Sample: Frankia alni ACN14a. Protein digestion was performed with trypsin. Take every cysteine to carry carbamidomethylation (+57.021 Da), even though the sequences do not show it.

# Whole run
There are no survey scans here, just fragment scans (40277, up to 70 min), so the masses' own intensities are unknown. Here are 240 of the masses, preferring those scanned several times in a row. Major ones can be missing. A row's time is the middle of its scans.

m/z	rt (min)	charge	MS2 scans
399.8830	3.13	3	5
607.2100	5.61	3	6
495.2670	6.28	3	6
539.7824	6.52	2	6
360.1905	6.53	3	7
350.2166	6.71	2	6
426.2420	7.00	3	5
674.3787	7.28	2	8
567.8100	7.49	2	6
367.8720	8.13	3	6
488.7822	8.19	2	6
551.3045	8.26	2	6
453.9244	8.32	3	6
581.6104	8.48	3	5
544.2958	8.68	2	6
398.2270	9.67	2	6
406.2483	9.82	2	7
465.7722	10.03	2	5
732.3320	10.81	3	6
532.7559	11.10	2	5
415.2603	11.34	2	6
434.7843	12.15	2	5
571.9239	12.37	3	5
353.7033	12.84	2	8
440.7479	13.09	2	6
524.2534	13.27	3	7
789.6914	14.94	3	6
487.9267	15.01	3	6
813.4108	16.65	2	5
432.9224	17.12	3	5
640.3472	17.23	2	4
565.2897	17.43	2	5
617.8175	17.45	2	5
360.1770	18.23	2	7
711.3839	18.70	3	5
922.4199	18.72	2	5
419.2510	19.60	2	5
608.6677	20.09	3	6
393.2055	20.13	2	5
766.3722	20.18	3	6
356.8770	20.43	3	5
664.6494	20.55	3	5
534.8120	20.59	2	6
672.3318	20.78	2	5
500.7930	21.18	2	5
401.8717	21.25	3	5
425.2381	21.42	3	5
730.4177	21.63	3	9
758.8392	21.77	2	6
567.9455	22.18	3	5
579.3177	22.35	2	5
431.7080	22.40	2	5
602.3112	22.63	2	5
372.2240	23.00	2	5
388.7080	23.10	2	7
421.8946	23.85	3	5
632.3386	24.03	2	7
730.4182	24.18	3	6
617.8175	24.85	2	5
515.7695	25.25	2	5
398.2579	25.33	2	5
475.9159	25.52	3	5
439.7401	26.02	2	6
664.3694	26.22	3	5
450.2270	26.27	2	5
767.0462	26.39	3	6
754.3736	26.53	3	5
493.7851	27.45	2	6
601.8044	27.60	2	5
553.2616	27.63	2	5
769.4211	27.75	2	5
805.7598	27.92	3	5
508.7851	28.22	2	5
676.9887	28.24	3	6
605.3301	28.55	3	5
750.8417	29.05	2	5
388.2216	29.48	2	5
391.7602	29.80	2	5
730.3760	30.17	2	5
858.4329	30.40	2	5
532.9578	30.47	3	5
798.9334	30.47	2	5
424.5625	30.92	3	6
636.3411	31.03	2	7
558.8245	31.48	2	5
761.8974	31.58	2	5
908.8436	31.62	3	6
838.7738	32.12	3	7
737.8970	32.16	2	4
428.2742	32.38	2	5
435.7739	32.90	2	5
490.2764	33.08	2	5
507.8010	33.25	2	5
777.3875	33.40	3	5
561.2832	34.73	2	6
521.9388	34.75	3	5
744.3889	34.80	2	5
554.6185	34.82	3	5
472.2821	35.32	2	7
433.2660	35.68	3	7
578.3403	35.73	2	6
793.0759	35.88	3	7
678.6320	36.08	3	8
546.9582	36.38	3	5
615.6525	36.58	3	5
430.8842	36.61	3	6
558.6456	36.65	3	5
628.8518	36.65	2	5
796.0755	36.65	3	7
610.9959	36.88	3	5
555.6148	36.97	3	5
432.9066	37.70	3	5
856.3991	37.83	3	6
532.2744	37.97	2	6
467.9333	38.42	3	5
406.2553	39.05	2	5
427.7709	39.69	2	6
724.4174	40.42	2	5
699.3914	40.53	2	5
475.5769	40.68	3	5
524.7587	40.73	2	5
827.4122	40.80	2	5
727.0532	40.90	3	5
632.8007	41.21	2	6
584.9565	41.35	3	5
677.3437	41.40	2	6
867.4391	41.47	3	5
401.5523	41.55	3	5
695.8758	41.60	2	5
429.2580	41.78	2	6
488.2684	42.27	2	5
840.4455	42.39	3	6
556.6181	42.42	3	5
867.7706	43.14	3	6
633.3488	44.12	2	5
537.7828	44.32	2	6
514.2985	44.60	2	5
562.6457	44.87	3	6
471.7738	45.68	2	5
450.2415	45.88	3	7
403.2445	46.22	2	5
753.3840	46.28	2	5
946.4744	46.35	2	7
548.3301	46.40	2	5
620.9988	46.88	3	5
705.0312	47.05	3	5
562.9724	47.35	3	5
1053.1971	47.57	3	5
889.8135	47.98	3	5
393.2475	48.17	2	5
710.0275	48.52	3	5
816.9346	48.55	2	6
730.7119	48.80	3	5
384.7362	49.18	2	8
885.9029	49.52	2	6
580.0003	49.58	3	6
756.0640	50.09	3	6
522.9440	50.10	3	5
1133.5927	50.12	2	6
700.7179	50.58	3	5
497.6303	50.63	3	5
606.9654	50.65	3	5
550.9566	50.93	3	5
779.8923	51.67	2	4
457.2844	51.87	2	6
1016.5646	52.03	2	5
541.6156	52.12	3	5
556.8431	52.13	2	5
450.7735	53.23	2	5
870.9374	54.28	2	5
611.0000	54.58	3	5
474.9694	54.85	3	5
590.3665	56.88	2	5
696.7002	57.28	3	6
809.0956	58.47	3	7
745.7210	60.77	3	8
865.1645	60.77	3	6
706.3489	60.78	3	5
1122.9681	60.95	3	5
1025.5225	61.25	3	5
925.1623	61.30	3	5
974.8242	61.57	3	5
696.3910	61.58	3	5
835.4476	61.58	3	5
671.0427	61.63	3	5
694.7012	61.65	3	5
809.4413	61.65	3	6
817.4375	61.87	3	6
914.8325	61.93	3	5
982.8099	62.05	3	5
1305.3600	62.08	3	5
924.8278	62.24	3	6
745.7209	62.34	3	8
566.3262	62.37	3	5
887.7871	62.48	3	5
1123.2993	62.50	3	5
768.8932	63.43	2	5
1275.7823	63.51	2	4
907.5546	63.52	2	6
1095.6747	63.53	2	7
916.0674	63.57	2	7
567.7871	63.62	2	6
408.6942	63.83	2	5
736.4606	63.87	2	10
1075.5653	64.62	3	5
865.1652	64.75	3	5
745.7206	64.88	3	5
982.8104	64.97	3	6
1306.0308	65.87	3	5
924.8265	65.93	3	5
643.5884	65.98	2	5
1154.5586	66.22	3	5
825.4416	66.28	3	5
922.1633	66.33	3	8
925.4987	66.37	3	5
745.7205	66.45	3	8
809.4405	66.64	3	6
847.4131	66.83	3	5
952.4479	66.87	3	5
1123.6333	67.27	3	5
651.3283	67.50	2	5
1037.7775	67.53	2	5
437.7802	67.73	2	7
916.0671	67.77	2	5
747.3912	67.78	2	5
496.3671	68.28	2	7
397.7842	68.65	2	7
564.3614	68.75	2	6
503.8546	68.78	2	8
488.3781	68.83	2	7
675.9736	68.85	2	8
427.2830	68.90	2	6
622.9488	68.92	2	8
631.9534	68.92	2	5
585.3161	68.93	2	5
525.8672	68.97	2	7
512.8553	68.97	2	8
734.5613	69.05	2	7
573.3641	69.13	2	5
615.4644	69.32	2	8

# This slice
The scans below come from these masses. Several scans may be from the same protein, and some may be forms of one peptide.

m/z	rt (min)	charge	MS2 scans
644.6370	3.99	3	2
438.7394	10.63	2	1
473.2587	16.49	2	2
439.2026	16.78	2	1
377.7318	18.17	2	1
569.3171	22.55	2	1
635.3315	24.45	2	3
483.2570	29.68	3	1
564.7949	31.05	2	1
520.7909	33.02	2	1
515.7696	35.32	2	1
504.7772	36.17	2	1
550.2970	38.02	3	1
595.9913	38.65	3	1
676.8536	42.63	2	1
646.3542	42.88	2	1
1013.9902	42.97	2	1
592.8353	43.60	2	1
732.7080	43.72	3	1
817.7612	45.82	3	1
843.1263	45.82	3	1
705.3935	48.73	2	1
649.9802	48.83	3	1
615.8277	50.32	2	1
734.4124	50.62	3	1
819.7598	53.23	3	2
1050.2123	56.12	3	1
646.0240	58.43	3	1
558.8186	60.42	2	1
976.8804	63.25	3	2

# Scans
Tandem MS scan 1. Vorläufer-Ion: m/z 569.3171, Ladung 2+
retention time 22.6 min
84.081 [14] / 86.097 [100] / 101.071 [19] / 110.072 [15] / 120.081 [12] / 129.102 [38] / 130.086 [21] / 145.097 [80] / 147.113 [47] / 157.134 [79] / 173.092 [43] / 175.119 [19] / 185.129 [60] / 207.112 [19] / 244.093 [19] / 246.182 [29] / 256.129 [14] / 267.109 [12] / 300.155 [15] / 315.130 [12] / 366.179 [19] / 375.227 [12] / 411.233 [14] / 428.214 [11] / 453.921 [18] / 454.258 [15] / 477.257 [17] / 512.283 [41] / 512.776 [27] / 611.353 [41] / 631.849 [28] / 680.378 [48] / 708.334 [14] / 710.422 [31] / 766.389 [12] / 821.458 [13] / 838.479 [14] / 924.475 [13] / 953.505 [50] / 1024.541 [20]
Assigned peaks: y1 = 147.113; y2 = 246.182; y3 = 375.227; y4 = 512.283; y5 = 611.353; y6 = 710.422; y7 = 838.479; y8 = 953.505; y8^2 = 477.257; y9 = 1024.541; y9^2 = 512.776; b2 = 185.129; b3 = 300.155; b4 = 428.214; y1-H2O = 129.102; y1-NH3 = 130.086; y7-NH3 = 821.458; y7-NH3^2 = 411.233; a2 = 157.134; DQ internal = 244.093; HE internal = 267.109; ADQ internal = 315.130; VHE internal = 366.179; immonium K-NH3 = 84.081; immonium L/I = 86.097; immonium Q = 101.071; immonium H = 110.072
Peptide: LADQVVHEVK (confident)
Source protein: Chromosome partitioning protein parA (parA, Q0RAP1)

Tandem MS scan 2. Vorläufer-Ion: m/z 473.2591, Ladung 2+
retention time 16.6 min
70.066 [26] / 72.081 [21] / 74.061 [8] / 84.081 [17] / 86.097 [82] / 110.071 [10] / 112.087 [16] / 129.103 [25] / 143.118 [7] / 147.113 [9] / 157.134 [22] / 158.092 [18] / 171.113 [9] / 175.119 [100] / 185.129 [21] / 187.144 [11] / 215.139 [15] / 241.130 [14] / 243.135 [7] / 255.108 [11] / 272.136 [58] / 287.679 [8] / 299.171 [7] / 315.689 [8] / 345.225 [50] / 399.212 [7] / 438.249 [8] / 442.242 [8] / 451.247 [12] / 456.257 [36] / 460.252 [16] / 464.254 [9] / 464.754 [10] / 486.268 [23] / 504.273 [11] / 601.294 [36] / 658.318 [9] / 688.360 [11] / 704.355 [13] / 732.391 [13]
Assigned peaks: y1 = 175.119; y3 = 345.225; y4 = 460.252; y6 = 688.360; b4 = 486.268; b5 = 601.294; y1-NH3 = 158.092; y4-H2O = 442.242; b2-NH3 = 241.130; prec-H2O^2 = 464.254; LG-CO internal = 143.118; LG internal = 171.113; TI-CO internal = 187.144; TI internal = 215.139; immonium T = 74.061; immonium L/I = 86.097; immonium R-NH3 = 112.087; prec-H2O^2 13C = 464.754
Peptide: RTIDDLGR (tentative) / GRLDSELR (doubtful)

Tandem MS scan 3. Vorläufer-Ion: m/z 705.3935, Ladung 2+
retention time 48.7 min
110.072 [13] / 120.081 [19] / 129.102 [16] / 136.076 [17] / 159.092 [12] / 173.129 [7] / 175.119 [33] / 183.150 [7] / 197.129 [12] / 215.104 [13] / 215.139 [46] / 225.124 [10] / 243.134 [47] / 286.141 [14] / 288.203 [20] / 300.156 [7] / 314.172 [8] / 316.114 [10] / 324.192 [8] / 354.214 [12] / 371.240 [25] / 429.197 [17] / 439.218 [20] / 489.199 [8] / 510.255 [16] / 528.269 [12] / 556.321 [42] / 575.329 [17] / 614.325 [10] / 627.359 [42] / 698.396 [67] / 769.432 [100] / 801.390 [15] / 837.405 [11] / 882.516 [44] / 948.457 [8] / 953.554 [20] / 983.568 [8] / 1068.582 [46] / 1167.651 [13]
Assigned peaks: y1 = 175.119; y3 = 371.240; y5 = 556.321; y6 = 627.359; y7 = 698.396; y8 = 769.432; y9 = 882.516; y10 = 953.554; y11 = 1068.582; y12 = 1167.651; b2 = 243.134; b5 = 528.269; y3-NH3 = 354.214; y12-H2O^2 = 575.329; b2-H2O = 225.124; b3-H2O = 324.192; b4-H2O = 439.218; b5-H2O = 510.255; a2 = 215.139; PV internal = 197.129; VD internal = 215.104; VDA internal = 286.141; DAL internal = 300.156
Peptide: ELVDALAAAGQPVR (confident)
Source protein: NmrA-like domain-containing protein (FRAAL5520, Q0REF7)

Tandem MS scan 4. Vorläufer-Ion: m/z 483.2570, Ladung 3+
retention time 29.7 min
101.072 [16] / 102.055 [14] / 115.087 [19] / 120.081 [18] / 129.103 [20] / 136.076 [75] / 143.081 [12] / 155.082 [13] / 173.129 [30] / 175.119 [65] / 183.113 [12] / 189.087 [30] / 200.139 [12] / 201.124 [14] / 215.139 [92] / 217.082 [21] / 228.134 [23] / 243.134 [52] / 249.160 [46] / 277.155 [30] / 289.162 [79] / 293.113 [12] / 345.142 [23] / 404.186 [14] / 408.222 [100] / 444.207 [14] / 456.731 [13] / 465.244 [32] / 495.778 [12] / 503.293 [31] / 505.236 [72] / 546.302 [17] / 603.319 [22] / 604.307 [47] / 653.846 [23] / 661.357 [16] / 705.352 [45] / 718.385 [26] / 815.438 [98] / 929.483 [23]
Assigned peaks: y1 = 175.119; y6 = 661.357; y7 = 718.385; y8 = 815.438; y8^2 = 408.222; y9 = 929.483; y9^2 = 465.244; y11^2 = 603.319; b2 = 243.134; y9-NH3^2 = 456.731; a2 = 215.139; PG internal = 155.082; LN-CO internal = 200.139; LN internal = 228.134; YL-CO internal = 249.160; YL internal = 277.155; EY internal = 293.113; immonium E = 102.055; immonium Y = 136.076
Peptide: LEYLNPGGSVKDR (confident)
Source protein: Cystathionine beta-synthase (cysM, Q0RSK9)
Likely interfering peptide: SEQVSTLTVTDNR (3+), giving b2 = 217.082; y2 = 289.162; b3 = 345.142; y3 = 404.186; b4 = 444.207; y4 = 505.236; y5 = 604.307; y6 = 705.352

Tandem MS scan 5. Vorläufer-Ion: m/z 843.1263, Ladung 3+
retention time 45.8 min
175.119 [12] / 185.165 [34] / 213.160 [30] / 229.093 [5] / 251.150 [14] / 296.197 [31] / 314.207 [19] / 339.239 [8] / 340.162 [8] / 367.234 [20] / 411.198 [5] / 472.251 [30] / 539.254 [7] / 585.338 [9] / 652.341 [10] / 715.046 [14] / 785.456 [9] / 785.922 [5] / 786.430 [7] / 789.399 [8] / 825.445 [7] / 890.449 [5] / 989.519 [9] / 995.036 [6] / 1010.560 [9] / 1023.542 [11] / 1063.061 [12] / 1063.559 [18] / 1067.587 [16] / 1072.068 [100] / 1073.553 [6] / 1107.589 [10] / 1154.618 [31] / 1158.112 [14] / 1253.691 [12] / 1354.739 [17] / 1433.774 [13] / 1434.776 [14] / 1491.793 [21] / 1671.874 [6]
Assigned peaks: y1 = 175.119; y4 = 472.251; y5 = 585.338; y7 = 785.456; y9 = 1010.560; y10 = 1067.587; y11 = 1154.618; y12 = 1253.691; y13 = 1354.739; y14 = 1491.793; y20^2 = 995.036; y21^2 = 1023.542; y22^2 = 1072.068; y23^2 = 1107.589; y24^2 = 1158.112; b2 = 213.160; b3 = 314.207; y22-H2O^2 = 1063.061; y22-NH3^2 = 1063.559; b3-H2O = 296.197; b4-H2O = 367.234; a2 = 185.165; IH internal = 251.150; PGGQ internal = 340.162; PGGQA internal = 411.198
Peptide: VLTAPGGQAGAIHTVSGPQSLLPAER (confident)
Source protein: NmrA-like domain-containing protein (FRAAL5520, Q0REF7)

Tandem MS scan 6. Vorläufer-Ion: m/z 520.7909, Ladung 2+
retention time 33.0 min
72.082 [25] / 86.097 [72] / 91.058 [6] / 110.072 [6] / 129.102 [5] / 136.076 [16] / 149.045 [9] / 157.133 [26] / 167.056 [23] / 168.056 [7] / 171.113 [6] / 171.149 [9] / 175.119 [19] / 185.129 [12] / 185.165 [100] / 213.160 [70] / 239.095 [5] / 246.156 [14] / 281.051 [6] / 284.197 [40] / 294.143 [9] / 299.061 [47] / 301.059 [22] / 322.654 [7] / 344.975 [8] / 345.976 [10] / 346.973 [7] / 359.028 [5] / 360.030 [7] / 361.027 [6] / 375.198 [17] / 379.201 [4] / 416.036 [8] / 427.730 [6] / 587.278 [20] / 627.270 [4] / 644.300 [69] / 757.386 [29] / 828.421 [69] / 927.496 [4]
Assigned peaks: y1 = 175.119; y2 = 246.156; y3 = 375.198; y5 = 587.278; y5^2 = 294.143; y6 = 644.300; y6^2 = 322.654; y7 = 757.386; y8 = 828.421; y9 = 927.496; b2 = 213.160; b3 = 284.197; y6-NH3 = 627.270; a2 = 185.165; AL-CO internal = 157.133; VA internal = 171.113; AL internal = 185.129; immonium V = 72.082; immonium L/I = 86.097
Peptide: LVALGPDEAR (confident)
Source protein: NmrA-like domain-containing protein (FRAAL5520, Q0REF7)

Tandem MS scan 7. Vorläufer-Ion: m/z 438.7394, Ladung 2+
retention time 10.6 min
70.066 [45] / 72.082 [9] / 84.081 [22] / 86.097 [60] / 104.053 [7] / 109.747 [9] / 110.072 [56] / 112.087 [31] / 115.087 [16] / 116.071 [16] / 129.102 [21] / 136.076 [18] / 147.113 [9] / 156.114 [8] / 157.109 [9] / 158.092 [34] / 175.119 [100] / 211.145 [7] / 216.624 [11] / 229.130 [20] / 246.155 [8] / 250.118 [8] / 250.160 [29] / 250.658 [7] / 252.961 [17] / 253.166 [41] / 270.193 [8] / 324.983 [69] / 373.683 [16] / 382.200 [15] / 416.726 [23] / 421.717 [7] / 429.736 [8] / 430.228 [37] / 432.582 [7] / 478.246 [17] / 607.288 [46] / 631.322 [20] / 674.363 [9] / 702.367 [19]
Assigned peaks: y1 = 175.119; y2 = 246.155; y4 = 478.246; y5 = 607.288; y6^2 = 382.200; b2 = 270.193; b5 = 631.322; b6 = 702.367; y1-H2O = 157.109; y1-NH3 = 158.092; y2-NH3 = 229.130; y6-NH3^2 = 373.683; b2-NH3 = 253.166; a6 = 674.363; prec-H2O^2 = 429.736; prec-NH3^2 = 430.228; immonium L/I = 86.097; immonium M = 104.053; immonium R-NH3 = 112.087
Peptide: LRETMAR (confident)
Source protein: DinB-like domain-containing protein (FRAAL4001, Q0RIM5)

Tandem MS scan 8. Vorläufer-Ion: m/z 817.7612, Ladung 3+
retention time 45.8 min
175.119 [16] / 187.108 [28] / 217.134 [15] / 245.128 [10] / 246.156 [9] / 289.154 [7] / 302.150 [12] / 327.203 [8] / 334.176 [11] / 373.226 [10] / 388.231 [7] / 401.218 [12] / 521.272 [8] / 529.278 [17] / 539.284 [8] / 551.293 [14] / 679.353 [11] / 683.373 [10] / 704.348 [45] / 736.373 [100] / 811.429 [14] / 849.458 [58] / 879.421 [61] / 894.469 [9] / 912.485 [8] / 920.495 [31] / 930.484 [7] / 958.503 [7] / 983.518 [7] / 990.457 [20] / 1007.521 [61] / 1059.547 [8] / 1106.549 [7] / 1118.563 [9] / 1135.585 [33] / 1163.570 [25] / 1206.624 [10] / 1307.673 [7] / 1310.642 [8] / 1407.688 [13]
Assigned peaks: y1 = 175.119; y3 = 388.231; y4 = 551.293; y5 = 679.353; y6 = 736.373; y7 = 849.458; y8 = 920.495; y9 = 1007.521; y10 = 1135.585; y11 = 1206.624; y12 = 1307.673; y20^2 = 1059.547; b2 = 187.108; b3 = 334.176; y10-NH3 = 1118.563; FP-CO internal = 217.134; FP internal = 245.128; PTK internal = 327.203
Peptide: SVFPTKLDGAQTAQSAIGQYNVR (confident)
Source protein: Penicillin-binding protein PbpA (FRAAL6753, Q0RB12)
Likely interfering peptide: AGVPFGVQPQDSTGFK (2+), giving b6 = 529.278; y5 = 539.284; y8 = 879.421; y10 = 1106.549; y11 = 1163.570; y12 = 1310.642; y13 = 1407.688

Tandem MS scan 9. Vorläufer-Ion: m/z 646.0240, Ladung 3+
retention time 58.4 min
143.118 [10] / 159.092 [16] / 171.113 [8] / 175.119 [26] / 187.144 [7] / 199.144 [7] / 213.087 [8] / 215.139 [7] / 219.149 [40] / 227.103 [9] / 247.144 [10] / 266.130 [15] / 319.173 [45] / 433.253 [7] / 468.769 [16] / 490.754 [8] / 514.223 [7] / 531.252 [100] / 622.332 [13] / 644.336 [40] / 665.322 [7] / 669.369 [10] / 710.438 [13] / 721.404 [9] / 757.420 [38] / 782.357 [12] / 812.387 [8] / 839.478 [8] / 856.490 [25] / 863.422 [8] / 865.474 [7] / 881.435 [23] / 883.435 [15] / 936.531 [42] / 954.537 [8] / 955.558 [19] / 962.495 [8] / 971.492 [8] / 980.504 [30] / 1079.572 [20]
Assigned peaks: y1 = 175.119; y3 = 319.173; y5 = 531.252; y5^2 = 266.130; y6 = 644.336; y7 = 757.420; y8 = 856.490; y9 = 955.558; b2 = 171.113; b10 = 881.435; b11 = 980.504; b12 = 1079.572; y5-NH3 = 514.223; b10-H2O = 863.422; b11-H2O = 962.495; a2 = 143.118; VV internal = 199.144; PD internal = 213.087
Peptide: VAGGLGPDDVVVVLLPDSGR picked at isotope +1 (confident)
Source protein: Cystathionine beta-synthase (cysM, Q0RSK9)

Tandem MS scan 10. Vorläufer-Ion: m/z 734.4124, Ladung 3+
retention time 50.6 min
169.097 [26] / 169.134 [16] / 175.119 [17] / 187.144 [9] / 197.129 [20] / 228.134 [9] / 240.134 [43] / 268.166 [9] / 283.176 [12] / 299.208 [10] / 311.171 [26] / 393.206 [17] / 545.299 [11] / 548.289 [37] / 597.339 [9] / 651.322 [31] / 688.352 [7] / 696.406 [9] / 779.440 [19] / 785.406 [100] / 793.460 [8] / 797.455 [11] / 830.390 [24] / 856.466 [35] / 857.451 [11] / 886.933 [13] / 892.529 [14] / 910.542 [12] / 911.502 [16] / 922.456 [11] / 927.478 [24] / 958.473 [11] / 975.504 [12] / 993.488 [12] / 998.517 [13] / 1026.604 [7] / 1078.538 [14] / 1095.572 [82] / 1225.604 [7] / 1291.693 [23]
Assigned peaks: y1 = 175.119; y6 = 688.352; y7 = 785.406; y7^2 = 393.206; y9 = 927.478; y10 = 998.517; y11 = 1095.572; y11^2 = 548.289; y13 = 1291.693; b3 = 228.134; b7 = 597.339; b8 = 696.406; b9 = 797.455; b10 = 910.542; y11-NH3 = 1078.538; b9-H2O = 779.440; b10-H2O = 892.529; PA internal = 169.097; PV-CO internal = 169.134; PV internal = 197.129; PAA internal = 240.134; VPA internal = 268.166; PAAA internal = 311.171
Peptide: LGGVQAAVTLPVPAAAPATFHGR (confident)
Source protein: SAM-dependent chlorinase/fluorinase (FRAAL4509, Q0RH82)

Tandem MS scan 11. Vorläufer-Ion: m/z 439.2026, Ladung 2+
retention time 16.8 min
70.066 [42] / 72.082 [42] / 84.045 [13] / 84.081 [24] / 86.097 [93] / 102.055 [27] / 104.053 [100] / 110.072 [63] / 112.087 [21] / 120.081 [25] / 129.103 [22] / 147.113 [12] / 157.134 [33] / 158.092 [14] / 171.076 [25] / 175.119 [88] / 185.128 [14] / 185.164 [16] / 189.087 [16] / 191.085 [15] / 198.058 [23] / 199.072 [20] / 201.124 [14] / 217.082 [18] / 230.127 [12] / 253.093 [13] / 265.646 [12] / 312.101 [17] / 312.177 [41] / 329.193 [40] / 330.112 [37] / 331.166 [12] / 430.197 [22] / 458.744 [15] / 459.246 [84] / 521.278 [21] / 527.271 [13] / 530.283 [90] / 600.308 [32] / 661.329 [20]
Assigned peaks: y1 = 175.119; y2 = 312.177; y3 = 459.246; y4 = 530.283; y4^2 = 265.646; y5 = 661.329; y5^2 = 331.166; b2 = 217.082; y1-NH3 = 158.092; b2-H2O = 199.072; b3-H2O = 330.112; a1 = 102.055; a2 = 189.087; prec-H2O^2 = 430.197; immonium E-H2O = 84.045; immonium M = 104.053; immonium H = 110.072; immonium R-NH3 = 112.087; immonium F = 120.081
Peptide: ESMAFHR (confident)
Source protein: DinB-like domain-containing protein (FRAAL4001, Q0RIM5)

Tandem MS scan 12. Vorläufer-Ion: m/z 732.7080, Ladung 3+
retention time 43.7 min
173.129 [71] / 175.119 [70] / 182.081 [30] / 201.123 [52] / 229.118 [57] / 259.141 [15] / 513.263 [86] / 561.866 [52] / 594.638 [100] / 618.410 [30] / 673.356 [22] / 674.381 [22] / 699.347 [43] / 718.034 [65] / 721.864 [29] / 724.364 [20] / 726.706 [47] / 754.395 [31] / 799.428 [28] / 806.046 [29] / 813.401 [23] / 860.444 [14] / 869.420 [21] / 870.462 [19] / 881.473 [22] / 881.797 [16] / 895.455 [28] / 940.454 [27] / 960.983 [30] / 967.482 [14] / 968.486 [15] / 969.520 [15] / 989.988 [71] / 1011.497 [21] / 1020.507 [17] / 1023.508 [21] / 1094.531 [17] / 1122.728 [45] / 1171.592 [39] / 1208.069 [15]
Assigned peaks: y1 = 175.119; y6 = 754.395; y7 = 869.420; y8^2 = 513.263; y12^2 = 699.347; y14^2 = 813.401; b2 = 201.123; b7 = 799.428; b8 = 870.462; b9 = 969.520; b11 = 1171.592; b13^2 = 721.864; b16^2 = 895.455; b17^2 = 960.983; b18^2 = 1011.497; y2-NH3 = 259.141; y16-NH3^2 = 940.454; y17-NH3^2 = 989.988; a2 = 173.129; prec-H2O^3 = 726.706; VE internal = 229.118
Peptide: TVVDRVEAVSDRDSFLMTR (confident)
Source protein: Cystathionine beta-synthase (cysM, Q0RSK9)

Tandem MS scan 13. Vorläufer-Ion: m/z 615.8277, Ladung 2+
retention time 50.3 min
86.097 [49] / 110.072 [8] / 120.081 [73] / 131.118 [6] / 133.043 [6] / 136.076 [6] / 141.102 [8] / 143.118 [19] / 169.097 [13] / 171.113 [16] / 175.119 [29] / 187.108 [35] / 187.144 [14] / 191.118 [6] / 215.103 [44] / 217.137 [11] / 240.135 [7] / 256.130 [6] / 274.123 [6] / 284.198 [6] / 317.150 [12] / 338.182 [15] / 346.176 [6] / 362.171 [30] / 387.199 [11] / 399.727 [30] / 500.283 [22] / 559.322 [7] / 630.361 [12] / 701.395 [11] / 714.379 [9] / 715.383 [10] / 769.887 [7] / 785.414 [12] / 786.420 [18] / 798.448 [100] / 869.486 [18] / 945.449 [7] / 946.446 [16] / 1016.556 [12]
Assigned peaks: y1 = 175.119; y5 = 559.322; y6 = 630.361; y7 = 701.395; y8 = 798.448; y8^2 = 399.727; y9 = 869.486; y10 = 1016.556; b2 = 215.103; b3 = 362.171; a2 = 187.108; AP-CO internal = 141.102; AP internal = 169.097; APA internal = 240.135; immonium L/I = 86.097; immonium F = 120.081
Peptide: DVFAPAAAELAR (confident)
Source protein: SAM-dependent chlorinase/fluorinase (FRAAL4509, Q0RH82)

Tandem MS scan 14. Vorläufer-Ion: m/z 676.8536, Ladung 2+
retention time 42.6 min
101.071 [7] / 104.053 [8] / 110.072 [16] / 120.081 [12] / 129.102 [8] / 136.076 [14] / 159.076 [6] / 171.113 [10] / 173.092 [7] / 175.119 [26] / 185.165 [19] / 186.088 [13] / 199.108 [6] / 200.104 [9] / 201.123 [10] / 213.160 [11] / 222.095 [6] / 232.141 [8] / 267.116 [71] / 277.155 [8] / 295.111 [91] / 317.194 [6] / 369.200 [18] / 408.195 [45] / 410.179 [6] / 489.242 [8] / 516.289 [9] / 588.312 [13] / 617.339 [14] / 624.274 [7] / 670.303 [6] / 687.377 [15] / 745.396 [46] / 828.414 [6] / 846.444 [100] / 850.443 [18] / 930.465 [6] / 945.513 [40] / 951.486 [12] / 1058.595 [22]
Assigned peaks: y1 = 175.119; y2 = 232.141; y5 = 516.289; y6 = 617.339; y8 = 745.396; y9 = 846.444; y10 = 945.513; y11 = 1058.595; b2 = 295.111; b3 = 408.195; a2 = 267.116; TG internal = 159.076; IG internal = 171.113; AT internal = 173.092; LV-CO internal = 185.165; VT internal = 201.123; LV internal = 213.160; YL internal = 277.155; immonium M = 104.053; immonium Y = 136.076
Peptide: MYLVTGATGNIGR (confident)
Source protein: NmrA-like domain-containing protein (FRAAL5520, Q0REF7)

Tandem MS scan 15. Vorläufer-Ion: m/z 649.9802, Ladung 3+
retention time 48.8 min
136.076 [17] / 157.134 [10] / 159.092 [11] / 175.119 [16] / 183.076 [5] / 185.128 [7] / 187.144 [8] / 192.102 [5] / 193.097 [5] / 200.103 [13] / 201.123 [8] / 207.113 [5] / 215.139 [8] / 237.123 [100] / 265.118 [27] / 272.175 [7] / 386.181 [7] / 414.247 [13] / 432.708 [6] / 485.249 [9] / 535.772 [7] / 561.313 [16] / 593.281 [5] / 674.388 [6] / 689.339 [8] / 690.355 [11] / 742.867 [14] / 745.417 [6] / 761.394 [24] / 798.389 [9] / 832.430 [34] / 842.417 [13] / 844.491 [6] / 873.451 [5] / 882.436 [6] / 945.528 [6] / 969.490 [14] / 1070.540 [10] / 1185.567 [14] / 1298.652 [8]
Assigned peaks: y1 = 175.119; y4 = 414.247; y5 = 561.313; y6 = 690.355; y7 = 761.394; y8 = 832.430; y9 = 969.490; y9^2 = 485.249; y10 = 1070.540; y10^2 = 535.772; y11 = 1185.567; y11^2 = 593.281; y12 = 1298.652; y13^2 = 742.867; y15^2 = 842.417; b2 = 265.118; y14-NH3^2 = 798.389; a2 = 237.123; AQ internal = 200.103; AQW internal = 386.181; immonium Y = 136.076; immonium W = 159.092
Peptide: TYAQWLDTHAAEFPAAR (confident)
Source protein: NmrA-like domain-containing protein (FRAAL5520, Q0REF7)

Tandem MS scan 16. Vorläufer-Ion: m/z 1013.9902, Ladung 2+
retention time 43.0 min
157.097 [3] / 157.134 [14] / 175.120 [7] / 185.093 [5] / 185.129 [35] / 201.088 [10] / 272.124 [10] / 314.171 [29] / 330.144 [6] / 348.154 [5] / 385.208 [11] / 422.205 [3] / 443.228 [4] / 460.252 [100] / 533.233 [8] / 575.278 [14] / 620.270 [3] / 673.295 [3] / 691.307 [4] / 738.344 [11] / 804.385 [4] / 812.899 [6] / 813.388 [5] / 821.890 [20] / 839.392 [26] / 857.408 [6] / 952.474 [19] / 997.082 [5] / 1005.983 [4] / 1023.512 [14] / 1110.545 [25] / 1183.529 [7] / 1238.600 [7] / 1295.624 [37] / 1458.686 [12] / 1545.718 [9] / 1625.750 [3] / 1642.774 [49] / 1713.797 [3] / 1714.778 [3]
Assigned peaks: y1 = 175.120; y4 = 460.252; y5 = 575.278; y6 = 738.344; y7 = 839.392; y8 = 952.474; y9 = 1023.512; y10 = 1110.545; y11 = 1238.600; y12 = 1295.624; y13 = 1458.686; y14 = 1545.718; y15 = 1642.774; y15^2 = 821.890; y16 = 1713.797; y16^2 = 857.408; b2 = 185.129; b3 = 314.171; b4 = 385.208; y4-NH3 = 443.228; y15-NH3 = 1625.750; a2 = 157.134; PS-CO internal = 157.097; PS internal = 185.093; AE internal = 201.088; AEA internal = 272.124; PSY-H2O internal = 330.144; PSY internal = 348.154; PSYGQ internal = 533.233; PSYGQS internal = 620.270
Peptide: LAEAPSYGQSALTYDPTSR (confident)
Source protein: Chromosome partitioning protein parA (parA, Q0RAP1)

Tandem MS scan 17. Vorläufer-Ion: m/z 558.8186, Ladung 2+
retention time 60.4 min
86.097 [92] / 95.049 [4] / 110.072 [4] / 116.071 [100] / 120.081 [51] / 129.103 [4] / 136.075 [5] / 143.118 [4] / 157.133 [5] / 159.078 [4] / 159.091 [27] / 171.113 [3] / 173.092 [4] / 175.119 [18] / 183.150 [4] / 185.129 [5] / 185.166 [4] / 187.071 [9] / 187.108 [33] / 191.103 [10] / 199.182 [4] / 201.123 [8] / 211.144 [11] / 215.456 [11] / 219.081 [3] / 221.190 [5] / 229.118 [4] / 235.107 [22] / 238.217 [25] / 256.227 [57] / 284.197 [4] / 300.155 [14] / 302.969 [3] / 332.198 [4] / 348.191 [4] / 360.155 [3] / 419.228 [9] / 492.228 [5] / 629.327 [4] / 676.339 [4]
Assigned peaks: y1 = 116.071; y2 = 187.108; b2 = 187.071; b3 = 300.155; b6-H2O = 629.327; a2 = 159.078; AV-CO internal = 143.118; LA-CO internal = 157.133; AV internal = 171.113; LA internal = 185.129; LS internal = 201.123; DL internal = 229.118; SF internal = 235.107; LAV internal = 284.197; FLA internal = 332.198; LSF internal = 348.191; SFLA internal = 419.228; immonium L/I = 86.097; immonium F = 120.081
Peptide: ADLLSFLAVAP (fairly confident)
Source protein: Cystathionine beta-synthase (cysM, Q0RSK9)

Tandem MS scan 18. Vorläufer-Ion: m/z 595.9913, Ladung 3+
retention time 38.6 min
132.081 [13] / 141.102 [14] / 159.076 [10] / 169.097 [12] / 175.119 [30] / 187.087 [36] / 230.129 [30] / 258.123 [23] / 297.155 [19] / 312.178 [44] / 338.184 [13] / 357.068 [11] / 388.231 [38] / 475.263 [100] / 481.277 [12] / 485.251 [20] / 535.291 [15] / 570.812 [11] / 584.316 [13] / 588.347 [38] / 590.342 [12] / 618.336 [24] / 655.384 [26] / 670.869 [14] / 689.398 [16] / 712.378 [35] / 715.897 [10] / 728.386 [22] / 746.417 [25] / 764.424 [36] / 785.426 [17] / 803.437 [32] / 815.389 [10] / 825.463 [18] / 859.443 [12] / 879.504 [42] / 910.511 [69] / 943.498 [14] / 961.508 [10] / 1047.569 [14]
Assigned peaks: y1 = 175.119; y4 = 388.231; y5 = 475.263; y6 = 588.347; y7 = 689.398; y8 = 746.417; y9 = 803.437; y11 = 961.508; b3 = 338.184; b4 = 485.251; b5 = 584.316; b7 = 712.378; b8 = 825.463; b16^2 = 728.386; y9-H2O = 785.426; y11-H2O = 943.498; y16-H2O^2 = 715.897; GT internal = 159.076
Peptide: VTHFVAGIGTGGTISGVGR (confident)
Source protein: Cystathionine beta-synthase (cysM, Q0RSK9)

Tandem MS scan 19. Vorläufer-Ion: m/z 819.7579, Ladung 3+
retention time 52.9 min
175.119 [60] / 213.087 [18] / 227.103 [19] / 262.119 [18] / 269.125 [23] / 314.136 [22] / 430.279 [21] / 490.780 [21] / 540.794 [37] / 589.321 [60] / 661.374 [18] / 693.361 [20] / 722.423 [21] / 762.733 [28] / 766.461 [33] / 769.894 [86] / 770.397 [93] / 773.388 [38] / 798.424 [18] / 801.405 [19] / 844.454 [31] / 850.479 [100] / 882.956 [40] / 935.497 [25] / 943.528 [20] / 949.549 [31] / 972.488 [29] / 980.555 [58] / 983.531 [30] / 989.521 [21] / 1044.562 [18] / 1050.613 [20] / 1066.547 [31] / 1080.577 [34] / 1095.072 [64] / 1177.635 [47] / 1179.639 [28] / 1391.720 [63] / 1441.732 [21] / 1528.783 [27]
Assigned peaks: y1 = 175.119; y6 = 722.423; y8 = 850.479; y9 = 949.549; y11 = 1179.639; y13 = 1391.720; y14 = 1528.783; y16^2 = 882.956; y20^2 = 1095.072; y21^3 = 762.733; b4 = 269.125; b8 = 693.361; b11 = 1066.547
Peptide: GGGPPDLVHVHPDETVGAAISYLR (fairly confident)
Source protein: Cystathionine beta-synthase (cysM, Q0RSK9)

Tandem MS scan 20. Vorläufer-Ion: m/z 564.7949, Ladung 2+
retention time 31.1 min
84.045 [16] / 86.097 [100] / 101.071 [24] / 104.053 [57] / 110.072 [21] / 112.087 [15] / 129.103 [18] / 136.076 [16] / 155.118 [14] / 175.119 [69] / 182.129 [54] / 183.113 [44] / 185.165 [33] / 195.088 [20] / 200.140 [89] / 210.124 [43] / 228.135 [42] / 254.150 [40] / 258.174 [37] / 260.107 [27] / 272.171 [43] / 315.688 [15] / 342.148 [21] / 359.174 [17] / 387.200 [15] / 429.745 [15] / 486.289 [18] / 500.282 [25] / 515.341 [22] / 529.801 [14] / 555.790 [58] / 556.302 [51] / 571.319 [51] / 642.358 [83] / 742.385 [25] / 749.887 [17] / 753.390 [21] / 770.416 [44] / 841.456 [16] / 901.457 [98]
Assigned peaks: y2 = 272.171; y3 = 387.200; y4 = 500.282; y5 = 571.319; y6 = 642.358; y7 = 770.416; y8 = 901.457; b2 = 228.135; b3 = 359.174; b7 = 742.385; y7-NH3 = 753.390; b2-H2O = 210.124; b3-NH3 = 342.148; a1 = 101.071; a2 = 200.140; prec-H2O^2 = 555.790; MQ internal = 260.107; immonium Q-NH3 = 84.045; immonium L/I = 86.097; immonium M = 104.053; immonium R-NH3 = 112.087
Peptide: QVMQAALDRP (confident)
Source protein: Penicillin-binding protein PbpA (FRAAL6753, Q0RB12)

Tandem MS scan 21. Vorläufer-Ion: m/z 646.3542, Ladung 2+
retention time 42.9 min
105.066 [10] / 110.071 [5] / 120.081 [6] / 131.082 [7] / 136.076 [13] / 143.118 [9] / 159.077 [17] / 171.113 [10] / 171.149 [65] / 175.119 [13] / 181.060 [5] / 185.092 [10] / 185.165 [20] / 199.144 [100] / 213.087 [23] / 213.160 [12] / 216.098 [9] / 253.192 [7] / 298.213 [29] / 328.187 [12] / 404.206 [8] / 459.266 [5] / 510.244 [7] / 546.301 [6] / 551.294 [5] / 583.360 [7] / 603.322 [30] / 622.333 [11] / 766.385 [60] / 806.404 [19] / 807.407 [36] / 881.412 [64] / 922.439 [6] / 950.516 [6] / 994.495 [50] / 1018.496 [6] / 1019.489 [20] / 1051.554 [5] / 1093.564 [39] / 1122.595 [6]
Assigned peaks: y1 = 175.119; y4 = 459.266; y5 = 546.301; y6 = 603.322; y7 = 766.385; y8 = 881.412; y9 = 994.495; y10 = 1093.564; b2 = 199.144; b3 = 298.213; a2 = 171.149; VL-CO internal = 185.165; VL internal = 213.160; VLD internal = 328.187; immonium Y = 136.076
Peptide: VVVLDYGSGNLR (confident)
Source protein: Imidazole glycerol phosphate synthase subunit HisH (hisH, Q0RFU9)

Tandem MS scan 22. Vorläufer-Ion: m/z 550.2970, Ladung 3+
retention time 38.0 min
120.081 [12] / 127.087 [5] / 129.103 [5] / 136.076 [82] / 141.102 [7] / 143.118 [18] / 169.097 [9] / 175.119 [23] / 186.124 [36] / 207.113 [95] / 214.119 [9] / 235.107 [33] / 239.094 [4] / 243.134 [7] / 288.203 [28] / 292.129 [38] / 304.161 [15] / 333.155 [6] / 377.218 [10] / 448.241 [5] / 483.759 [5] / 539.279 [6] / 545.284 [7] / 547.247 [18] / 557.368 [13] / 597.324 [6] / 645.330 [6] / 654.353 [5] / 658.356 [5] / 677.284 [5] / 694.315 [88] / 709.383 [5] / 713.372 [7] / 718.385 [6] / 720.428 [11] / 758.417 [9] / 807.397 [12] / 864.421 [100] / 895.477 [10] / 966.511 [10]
Assigned peaks: y1 = 175.119; y2 = 288.203; y5 = 645.330; y6 = 758.417; y7 = 895.477; y7^2 = 448.241; y8 = 966.511; y8^2 = 483.759; y10^2 = 597.324; y12^2 = 718.385; b2 = 214.119; y9-NH3^2 = 539.279; y12-H2O^2 = 709.383; a2 = 186.124
Peptide: NVELVQAHLNQDLR (confident)
Source protein: Chromosome partitioning protein parA (parA, Q0RAP1)
Likely interfering peptide: AYGIFNEER (2+), giving b2 = 235.107; b3 = 292.129; y2 = 304.161; y4 = 547.247; y5 = 694.315; y6 = 807.397; y7 = 864.421

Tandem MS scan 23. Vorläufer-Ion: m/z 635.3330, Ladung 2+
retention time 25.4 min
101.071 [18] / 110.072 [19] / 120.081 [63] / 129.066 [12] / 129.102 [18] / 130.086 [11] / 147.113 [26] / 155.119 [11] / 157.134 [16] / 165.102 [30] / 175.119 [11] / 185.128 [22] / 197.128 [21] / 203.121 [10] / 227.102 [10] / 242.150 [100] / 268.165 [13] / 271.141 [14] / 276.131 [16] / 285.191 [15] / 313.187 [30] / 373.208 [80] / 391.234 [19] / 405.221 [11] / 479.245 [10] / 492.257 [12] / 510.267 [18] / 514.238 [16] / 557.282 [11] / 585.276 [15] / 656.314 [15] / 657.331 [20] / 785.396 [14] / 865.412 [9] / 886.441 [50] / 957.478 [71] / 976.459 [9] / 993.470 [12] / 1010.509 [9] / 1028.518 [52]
Assigned peaks: y1 = 147.113; y3 = 373.208; y4 = 510.267; y5 = 657.331; y6 = 785.396; y7 = 886.441; y8 = 957.478; y8^2 = 479.245; y9 = 1028.518; b2 = 129.066; b3 = 242.150; b4 = 313.187; y1-H2O = 129.102; y1-NH3 = 130.086; y4-H2O = 492.257; y9-H2O = 1010.509; a2 = 101.071; a4 = 285.191; AL-CO internal = 157.134; AL internal = 185.128; PE internal = 227.102; TQFH internal = 514.238; immonium H = 110.072; immonium F = 120.081
Peptide: GALAATQFHPEK (confident)
Source protein: Imidazole glycerol phosphate synthase subunit HisH (hisH, Q0RFU9)

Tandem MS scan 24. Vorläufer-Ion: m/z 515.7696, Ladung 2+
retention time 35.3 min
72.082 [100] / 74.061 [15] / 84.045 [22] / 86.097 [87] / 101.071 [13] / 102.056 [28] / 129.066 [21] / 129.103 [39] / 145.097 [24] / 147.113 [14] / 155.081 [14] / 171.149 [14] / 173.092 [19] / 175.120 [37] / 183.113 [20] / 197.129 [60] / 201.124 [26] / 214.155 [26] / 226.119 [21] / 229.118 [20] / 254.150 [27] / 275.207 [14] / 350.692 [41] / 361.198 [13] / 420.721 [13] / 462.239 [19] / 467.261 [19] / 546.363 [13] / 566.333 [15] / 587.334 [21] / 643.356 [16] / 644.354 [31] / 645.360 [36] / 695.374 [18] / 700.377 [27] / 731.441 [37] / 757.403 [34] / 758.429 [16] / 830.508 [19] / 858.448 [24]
Assigned peaks: y1 = 175.120; y2 = 361.198; y5 = 700.377; y5^2 = 350.692; y6 = 757.403; y7 = 858.448; b2 = 173.092; y7-H2O^2 = 420.721; b2-H2O = 155.081; a2 = 145.097; immonium T = 74.061; immonium E-H2O = 84.045; immonium L/I = 86.097; immonium E = 102.056
Peptide: ATTGPEIWR (confident)
Source protein: Cystathionine beta-synthase (cysM, Q0RSK9)

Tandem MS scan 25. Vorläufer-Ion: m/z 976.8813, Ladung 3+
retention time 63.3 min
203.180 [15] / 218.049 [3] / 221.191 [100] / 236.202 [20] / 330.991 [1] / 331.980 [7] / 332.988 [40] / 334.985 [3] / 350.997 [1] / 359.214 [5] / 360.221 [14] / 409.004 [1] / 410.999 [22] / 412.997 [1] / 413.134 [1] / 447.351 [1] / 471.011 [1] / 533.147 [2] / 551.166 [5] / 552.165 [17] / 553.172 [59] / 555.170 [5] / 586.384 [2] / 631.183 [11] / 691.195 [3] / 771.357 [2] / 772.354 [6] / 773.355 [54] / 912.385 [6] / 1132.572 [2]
Assigned peaks: -
Peptide: unassigned

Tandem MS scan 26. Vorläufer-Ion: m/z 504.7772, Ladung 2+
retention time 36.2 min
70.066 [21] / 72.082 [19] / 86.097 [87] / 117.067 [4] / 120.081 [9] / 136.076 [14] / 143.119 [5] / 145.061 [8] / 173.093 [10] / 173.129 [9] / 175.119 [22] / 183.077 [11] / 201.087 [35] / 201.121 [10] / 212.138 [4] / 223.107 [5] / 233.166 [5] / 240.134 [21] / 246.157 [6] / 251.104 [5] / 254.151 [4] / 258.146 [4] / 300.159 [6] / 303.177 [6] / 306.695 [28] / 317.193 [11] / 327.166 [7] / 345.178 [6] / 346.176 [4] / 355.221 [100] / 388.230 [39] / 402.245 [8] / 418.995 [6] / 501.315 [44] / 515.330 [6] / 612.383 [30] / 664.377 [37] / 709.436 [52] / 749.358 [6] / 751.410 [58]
Assigned peaks: y1 = 175.119; y2 = 246.157; y3 = 317.193; y4 = 388.230; y5 = 501.315; y6 = 664.377; y7 = 751.410; b2 = 145.061; b3 = 258.146; b4 = 345.178; b3-H2O = 240.134; b4-H2O = 327.166; a2 = 117.067; SL-CO internal = 173.129; SL internal = 201.121; SY-CO internal = 223.107; SY internal = 251.104; immonium L/I = 86.097; immonium Y = 136.076
Peptide: GSLSYLAAAR (confident)
Source protein: Chromosome partitioning protein parA (parA, Q0RAP1)
Likely interfering peptide: EAVPPLVAGR (2+), giving b2 = 201.087; y3 = 303.177; y4 = 402.245; y5 = 515.330; y6 = 612.383; y7 = 709.436

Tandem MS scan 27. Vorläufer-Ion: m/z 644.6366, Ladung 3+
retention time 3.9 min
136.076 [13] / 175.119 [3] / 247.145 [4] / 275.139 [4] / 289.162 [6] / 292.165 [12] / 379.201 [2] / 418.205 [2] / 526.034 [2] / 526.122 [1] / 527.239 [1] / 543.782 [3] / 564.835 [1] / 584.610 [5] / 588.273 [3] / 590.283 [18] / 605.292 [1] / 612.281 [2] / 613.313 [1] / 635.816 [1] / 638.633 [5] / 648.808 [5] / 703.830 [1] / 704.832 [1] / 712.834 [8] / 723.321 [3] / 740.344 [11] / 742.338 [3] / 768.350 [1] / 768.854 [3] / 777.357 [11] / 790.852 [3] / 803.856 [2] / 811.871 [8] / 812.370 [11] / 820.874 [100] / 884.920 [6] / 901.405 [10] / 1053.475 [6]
Assigned peaks: y1 = 175.119; y3 = 289.162; y4 = 418.205; y6 = 612.281; y7 = 740.344; y10 = 1053.475; y10^2 = 527.239; y11^2 = 605.292; y12^2 = 648.808; y13^2 = 712.834; y14^2 = 777.357; y15^2 = 820.874; y16^2 = 884.920; y16^3 = 590.283; b2 = 292.165; b3 = 379.201; b6 = 723.321; y13-H2O^2 = 703.830; y14-H2O^2 = 768.350; y14-NH3^2 = 768.854; y15-H2O^2 = 811.871; y15-NH3^2 = 812.370; b2-NH3 = 275.139; b10-NH3^2 = 588.273; prec-H2O^3 = 638.633; immonium Y = 136.076
Peptide: YKSEQSRPTDQGHEGGR (confident)
Source protein: Cystathionine beta-synthase (cysM, Q0RSK9)

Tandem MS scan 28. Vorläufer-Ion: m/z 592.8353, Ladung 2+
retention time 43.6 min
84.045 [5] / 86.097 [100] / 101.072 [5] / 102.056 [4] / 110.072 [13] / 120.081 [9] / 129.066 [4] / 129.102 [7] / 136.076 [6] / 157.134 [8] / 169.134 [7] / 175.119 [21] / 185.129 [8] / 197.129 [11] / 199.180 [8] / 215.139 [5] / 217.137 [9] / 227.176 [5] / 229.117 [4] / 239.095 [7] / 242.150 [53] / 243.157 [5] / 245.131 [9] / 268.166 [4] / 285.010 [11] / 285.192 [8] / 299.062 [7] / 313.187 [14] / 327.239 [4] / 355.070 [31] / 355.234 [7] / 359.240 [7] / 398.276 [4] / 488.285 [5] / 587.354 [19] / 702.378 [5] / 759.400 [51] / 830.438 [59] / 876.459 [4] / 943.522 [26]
Assigned peaks: y1 = 175.119; y3 = 359.240; y4 = 488.285; y5 = 587.354; y6 = 702.378; y7 = 759.400; y8 = 830.438; y9 = 943.522; b2 = 129.066; b3 = 242.150; b4 = 355.234; a2 = 101.072; a4 = 327.239; AI-CO internal = 157.134; AI internal = 185.129; IL-CO internal = 199.180; IL internal = 227.176; VE internal = 229.117; immonium E-H2O = 84.045; immonium L/I = 86.097; immonium E = 102.056
Peptide: GAILAGDVEIAR (confident)
Source protein: Penicillin-binding protein PbpA (FRAAL6753, Q0RB12)

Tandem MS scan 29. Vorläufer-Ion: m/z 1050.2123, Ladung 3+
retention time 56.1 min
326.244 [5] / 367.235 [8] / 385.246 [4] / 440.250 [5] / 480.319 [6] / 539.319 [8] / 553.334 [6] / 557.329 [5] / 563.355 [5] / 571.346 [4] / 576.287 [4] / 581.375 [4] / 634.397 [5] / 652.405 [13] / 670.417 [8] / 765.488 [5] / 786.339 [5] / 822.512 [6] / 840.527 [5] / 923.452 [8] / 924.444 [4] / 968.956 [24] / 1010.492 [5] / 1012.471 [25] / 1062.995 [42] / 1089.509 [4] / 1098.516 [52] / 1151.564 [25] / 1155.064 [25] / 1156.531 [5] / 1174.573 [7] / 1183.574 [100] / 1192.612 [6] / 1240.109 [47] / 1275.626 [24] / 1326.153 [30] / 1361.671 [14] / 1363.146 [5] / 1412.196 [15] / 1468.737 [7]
Assigned peaks: -
Peptide: no confident match

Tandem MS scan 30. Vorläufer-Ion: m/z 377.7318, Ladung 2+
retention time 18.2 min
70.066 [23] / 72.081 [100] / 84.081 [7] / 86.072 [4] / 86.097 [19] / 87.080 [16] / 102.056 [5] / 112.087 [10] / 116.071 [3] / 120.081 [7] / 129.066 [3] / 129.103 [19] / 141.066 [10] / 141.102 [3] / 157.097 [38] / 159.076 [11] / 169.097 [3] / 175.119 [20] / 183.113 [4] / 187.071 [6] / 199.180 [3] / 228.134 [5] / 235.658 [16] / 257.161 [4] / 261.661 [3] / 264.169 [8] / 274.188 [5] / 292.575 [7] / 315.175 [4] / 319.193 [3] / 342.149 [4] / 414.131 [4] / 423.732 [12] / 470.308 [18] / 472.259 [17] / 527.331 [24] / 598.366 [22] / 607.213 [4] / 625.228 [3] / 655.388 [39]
Assigned peaks: y1 = 175.119; y2 = 274.188; y4 = 470.308; y4^2 = 235.658; y5 = 527.331; y5^2 = 264.169; y6 = 598.366; y7 = 655.388; b2 = 157.097; b3 = 228.134; y2-NH3 = 257.161; a2 = 129.103; GA internal = 129.066; immonium P = 70.066; immonium V = 72.081; immonium R-NH3 = 112.087
Peptide: VGAGPVVR (confident)
Source protein: Imidazole glycerol phosphate synthase subunit HisH (hisH, Q0RFU9)

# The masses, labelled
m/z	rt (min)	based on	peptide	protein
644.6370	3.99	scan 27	YKSEQSRPTDQGHEGGR	cysM
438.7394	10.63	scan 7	LRETMAR	DinB-like domain-containing protein (Q0RIM5)
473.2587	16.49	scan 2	RTIDDLGR (uncertain)	-
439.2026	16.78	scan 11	ESMAFHR	DinB-like domain-containing protein (Q0RIM5)
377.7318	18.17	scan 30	VGAGPVVR	hisH
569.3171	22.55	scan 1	LADQVVHEVK	parA
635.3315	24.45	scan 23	GALAATQFHPEK	hisH
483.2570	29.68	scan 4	LEYLNPGGSVKDR	cysM
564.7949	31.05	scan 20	QVMQAALDRP	Penicillin-binding protein PbpA (Q0RB12)
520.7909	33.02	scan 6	LVALGPDEAR	NmrA-like domain-containing protein (Q0REF7)
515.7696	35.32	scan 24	ATTGPEIWR	cysM
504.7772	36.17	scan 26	GSLSYLAAAR	parA
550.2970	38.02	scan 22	NVELVQAHLNQDLR	parA
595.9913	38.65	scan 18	VTHFVAGIGTGGTISGVGR	cysM
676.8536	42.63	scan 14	MYLVTGATGNIGR	NmrA-like domain-containing protein (Q0REF7)
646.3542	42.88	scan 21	VVVLDYGSGNLR	hisH
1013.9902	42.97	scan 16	LAEAPSYGQSALTYDPTSR	parA
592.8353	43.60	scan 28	GAILAGDVEIAR	Penicillin-binding protein PbpA (Q0RB12)
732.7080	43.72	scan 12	TVVDRVEAVSDRDSFLMTR	cysM
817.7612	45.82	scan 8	SVFPTKLDGAQTAQSAIGQYNVR	Penicillin-binding protein PbpA (Q0RB12)
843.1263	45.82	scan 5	VLTAPGGQAGAIHTVSGPQSLLPAER	NmrA-like domain-containing protein (Q0REF7)
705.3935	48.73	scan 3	ELVDALAAAGQPVR	NmrA-like domain-containing protein (Q0REF7)
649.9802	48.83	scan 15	TYAQWLDTHAAEFPAAR	NmrA-like domain-containing protein (Q0REF7)
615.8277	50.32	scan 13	DVFAPAAAELAR	SAM-dependent chlorinase/fluorinase (Q0RH82)
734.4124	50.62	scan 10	LGGVQAAVTLPVPAAAPATFHGR	SAM-dependent chlorinase/fluorinase (Q0RH82)
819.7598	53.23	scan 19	GGGPPDLVHVHPDETVGAAISYLR	cysM
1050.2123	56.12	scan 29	unassigned	-
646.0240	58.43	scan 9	VAGGLGPDDVVVVLLPDSGR picked at isotope +1	cysM
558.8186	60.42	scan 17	ADLLSFLAVAP	cysM
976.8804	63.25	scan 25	unassigned	-

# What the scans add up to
- Scans 1, 16, 22 and 26: 4 peptides of Chromosome partitioning protein parA (parA, Q0RAP1). These scans cover residues 152-165, 180-189 and 207-235 of its 249 residues.
- Scans 3, 5, 6, 14 and 15: 5 peptides of NmrA-like domain-containing protein (FRAAL5520, Q0REF7). These scans cover residues 1-27, 194-219, 233-242 and 285-301 of its 306 residues.
- Scans 4, 9, 12, 17, 18, 19, 24 and 27: 8 peptides of Cystathionine beta-synthase (cysM, Q0RSK9). These scans cover residues 32-44, 157-165, 171-189, 236-254, 278-297, 330-370 and 460-470 of its 470 residues.
- Scans 7 and 11: 2 peptides of DinB-like domain-containing protein (FRAAL4001, Q0RIM5). These scans cover residues 74-80 and 127-133 of its 176 residues.
- Scans 8, 20 and 28: 3 peptides of Penicillin-binding protein PbpA (FRAAL6753, Q0RB12). These scans cover residues 49-60, 311-333 and 468-477 of its 477 residues.
- Scans 10 and 13: 2 peptides of SAM-dependent chlorinase/fluorinase (FRAAL4509, Q0RH82). These scans cover residues 103-137 of its 293 residues.
- Scans 21, 23 and 30: 3 peptides of Imidazole glycerol phosphate synthase subunit HisH (hisH, Q0RFU9). These scans cover residues 11-22, 68-75 and 181-192 of its 209 residues.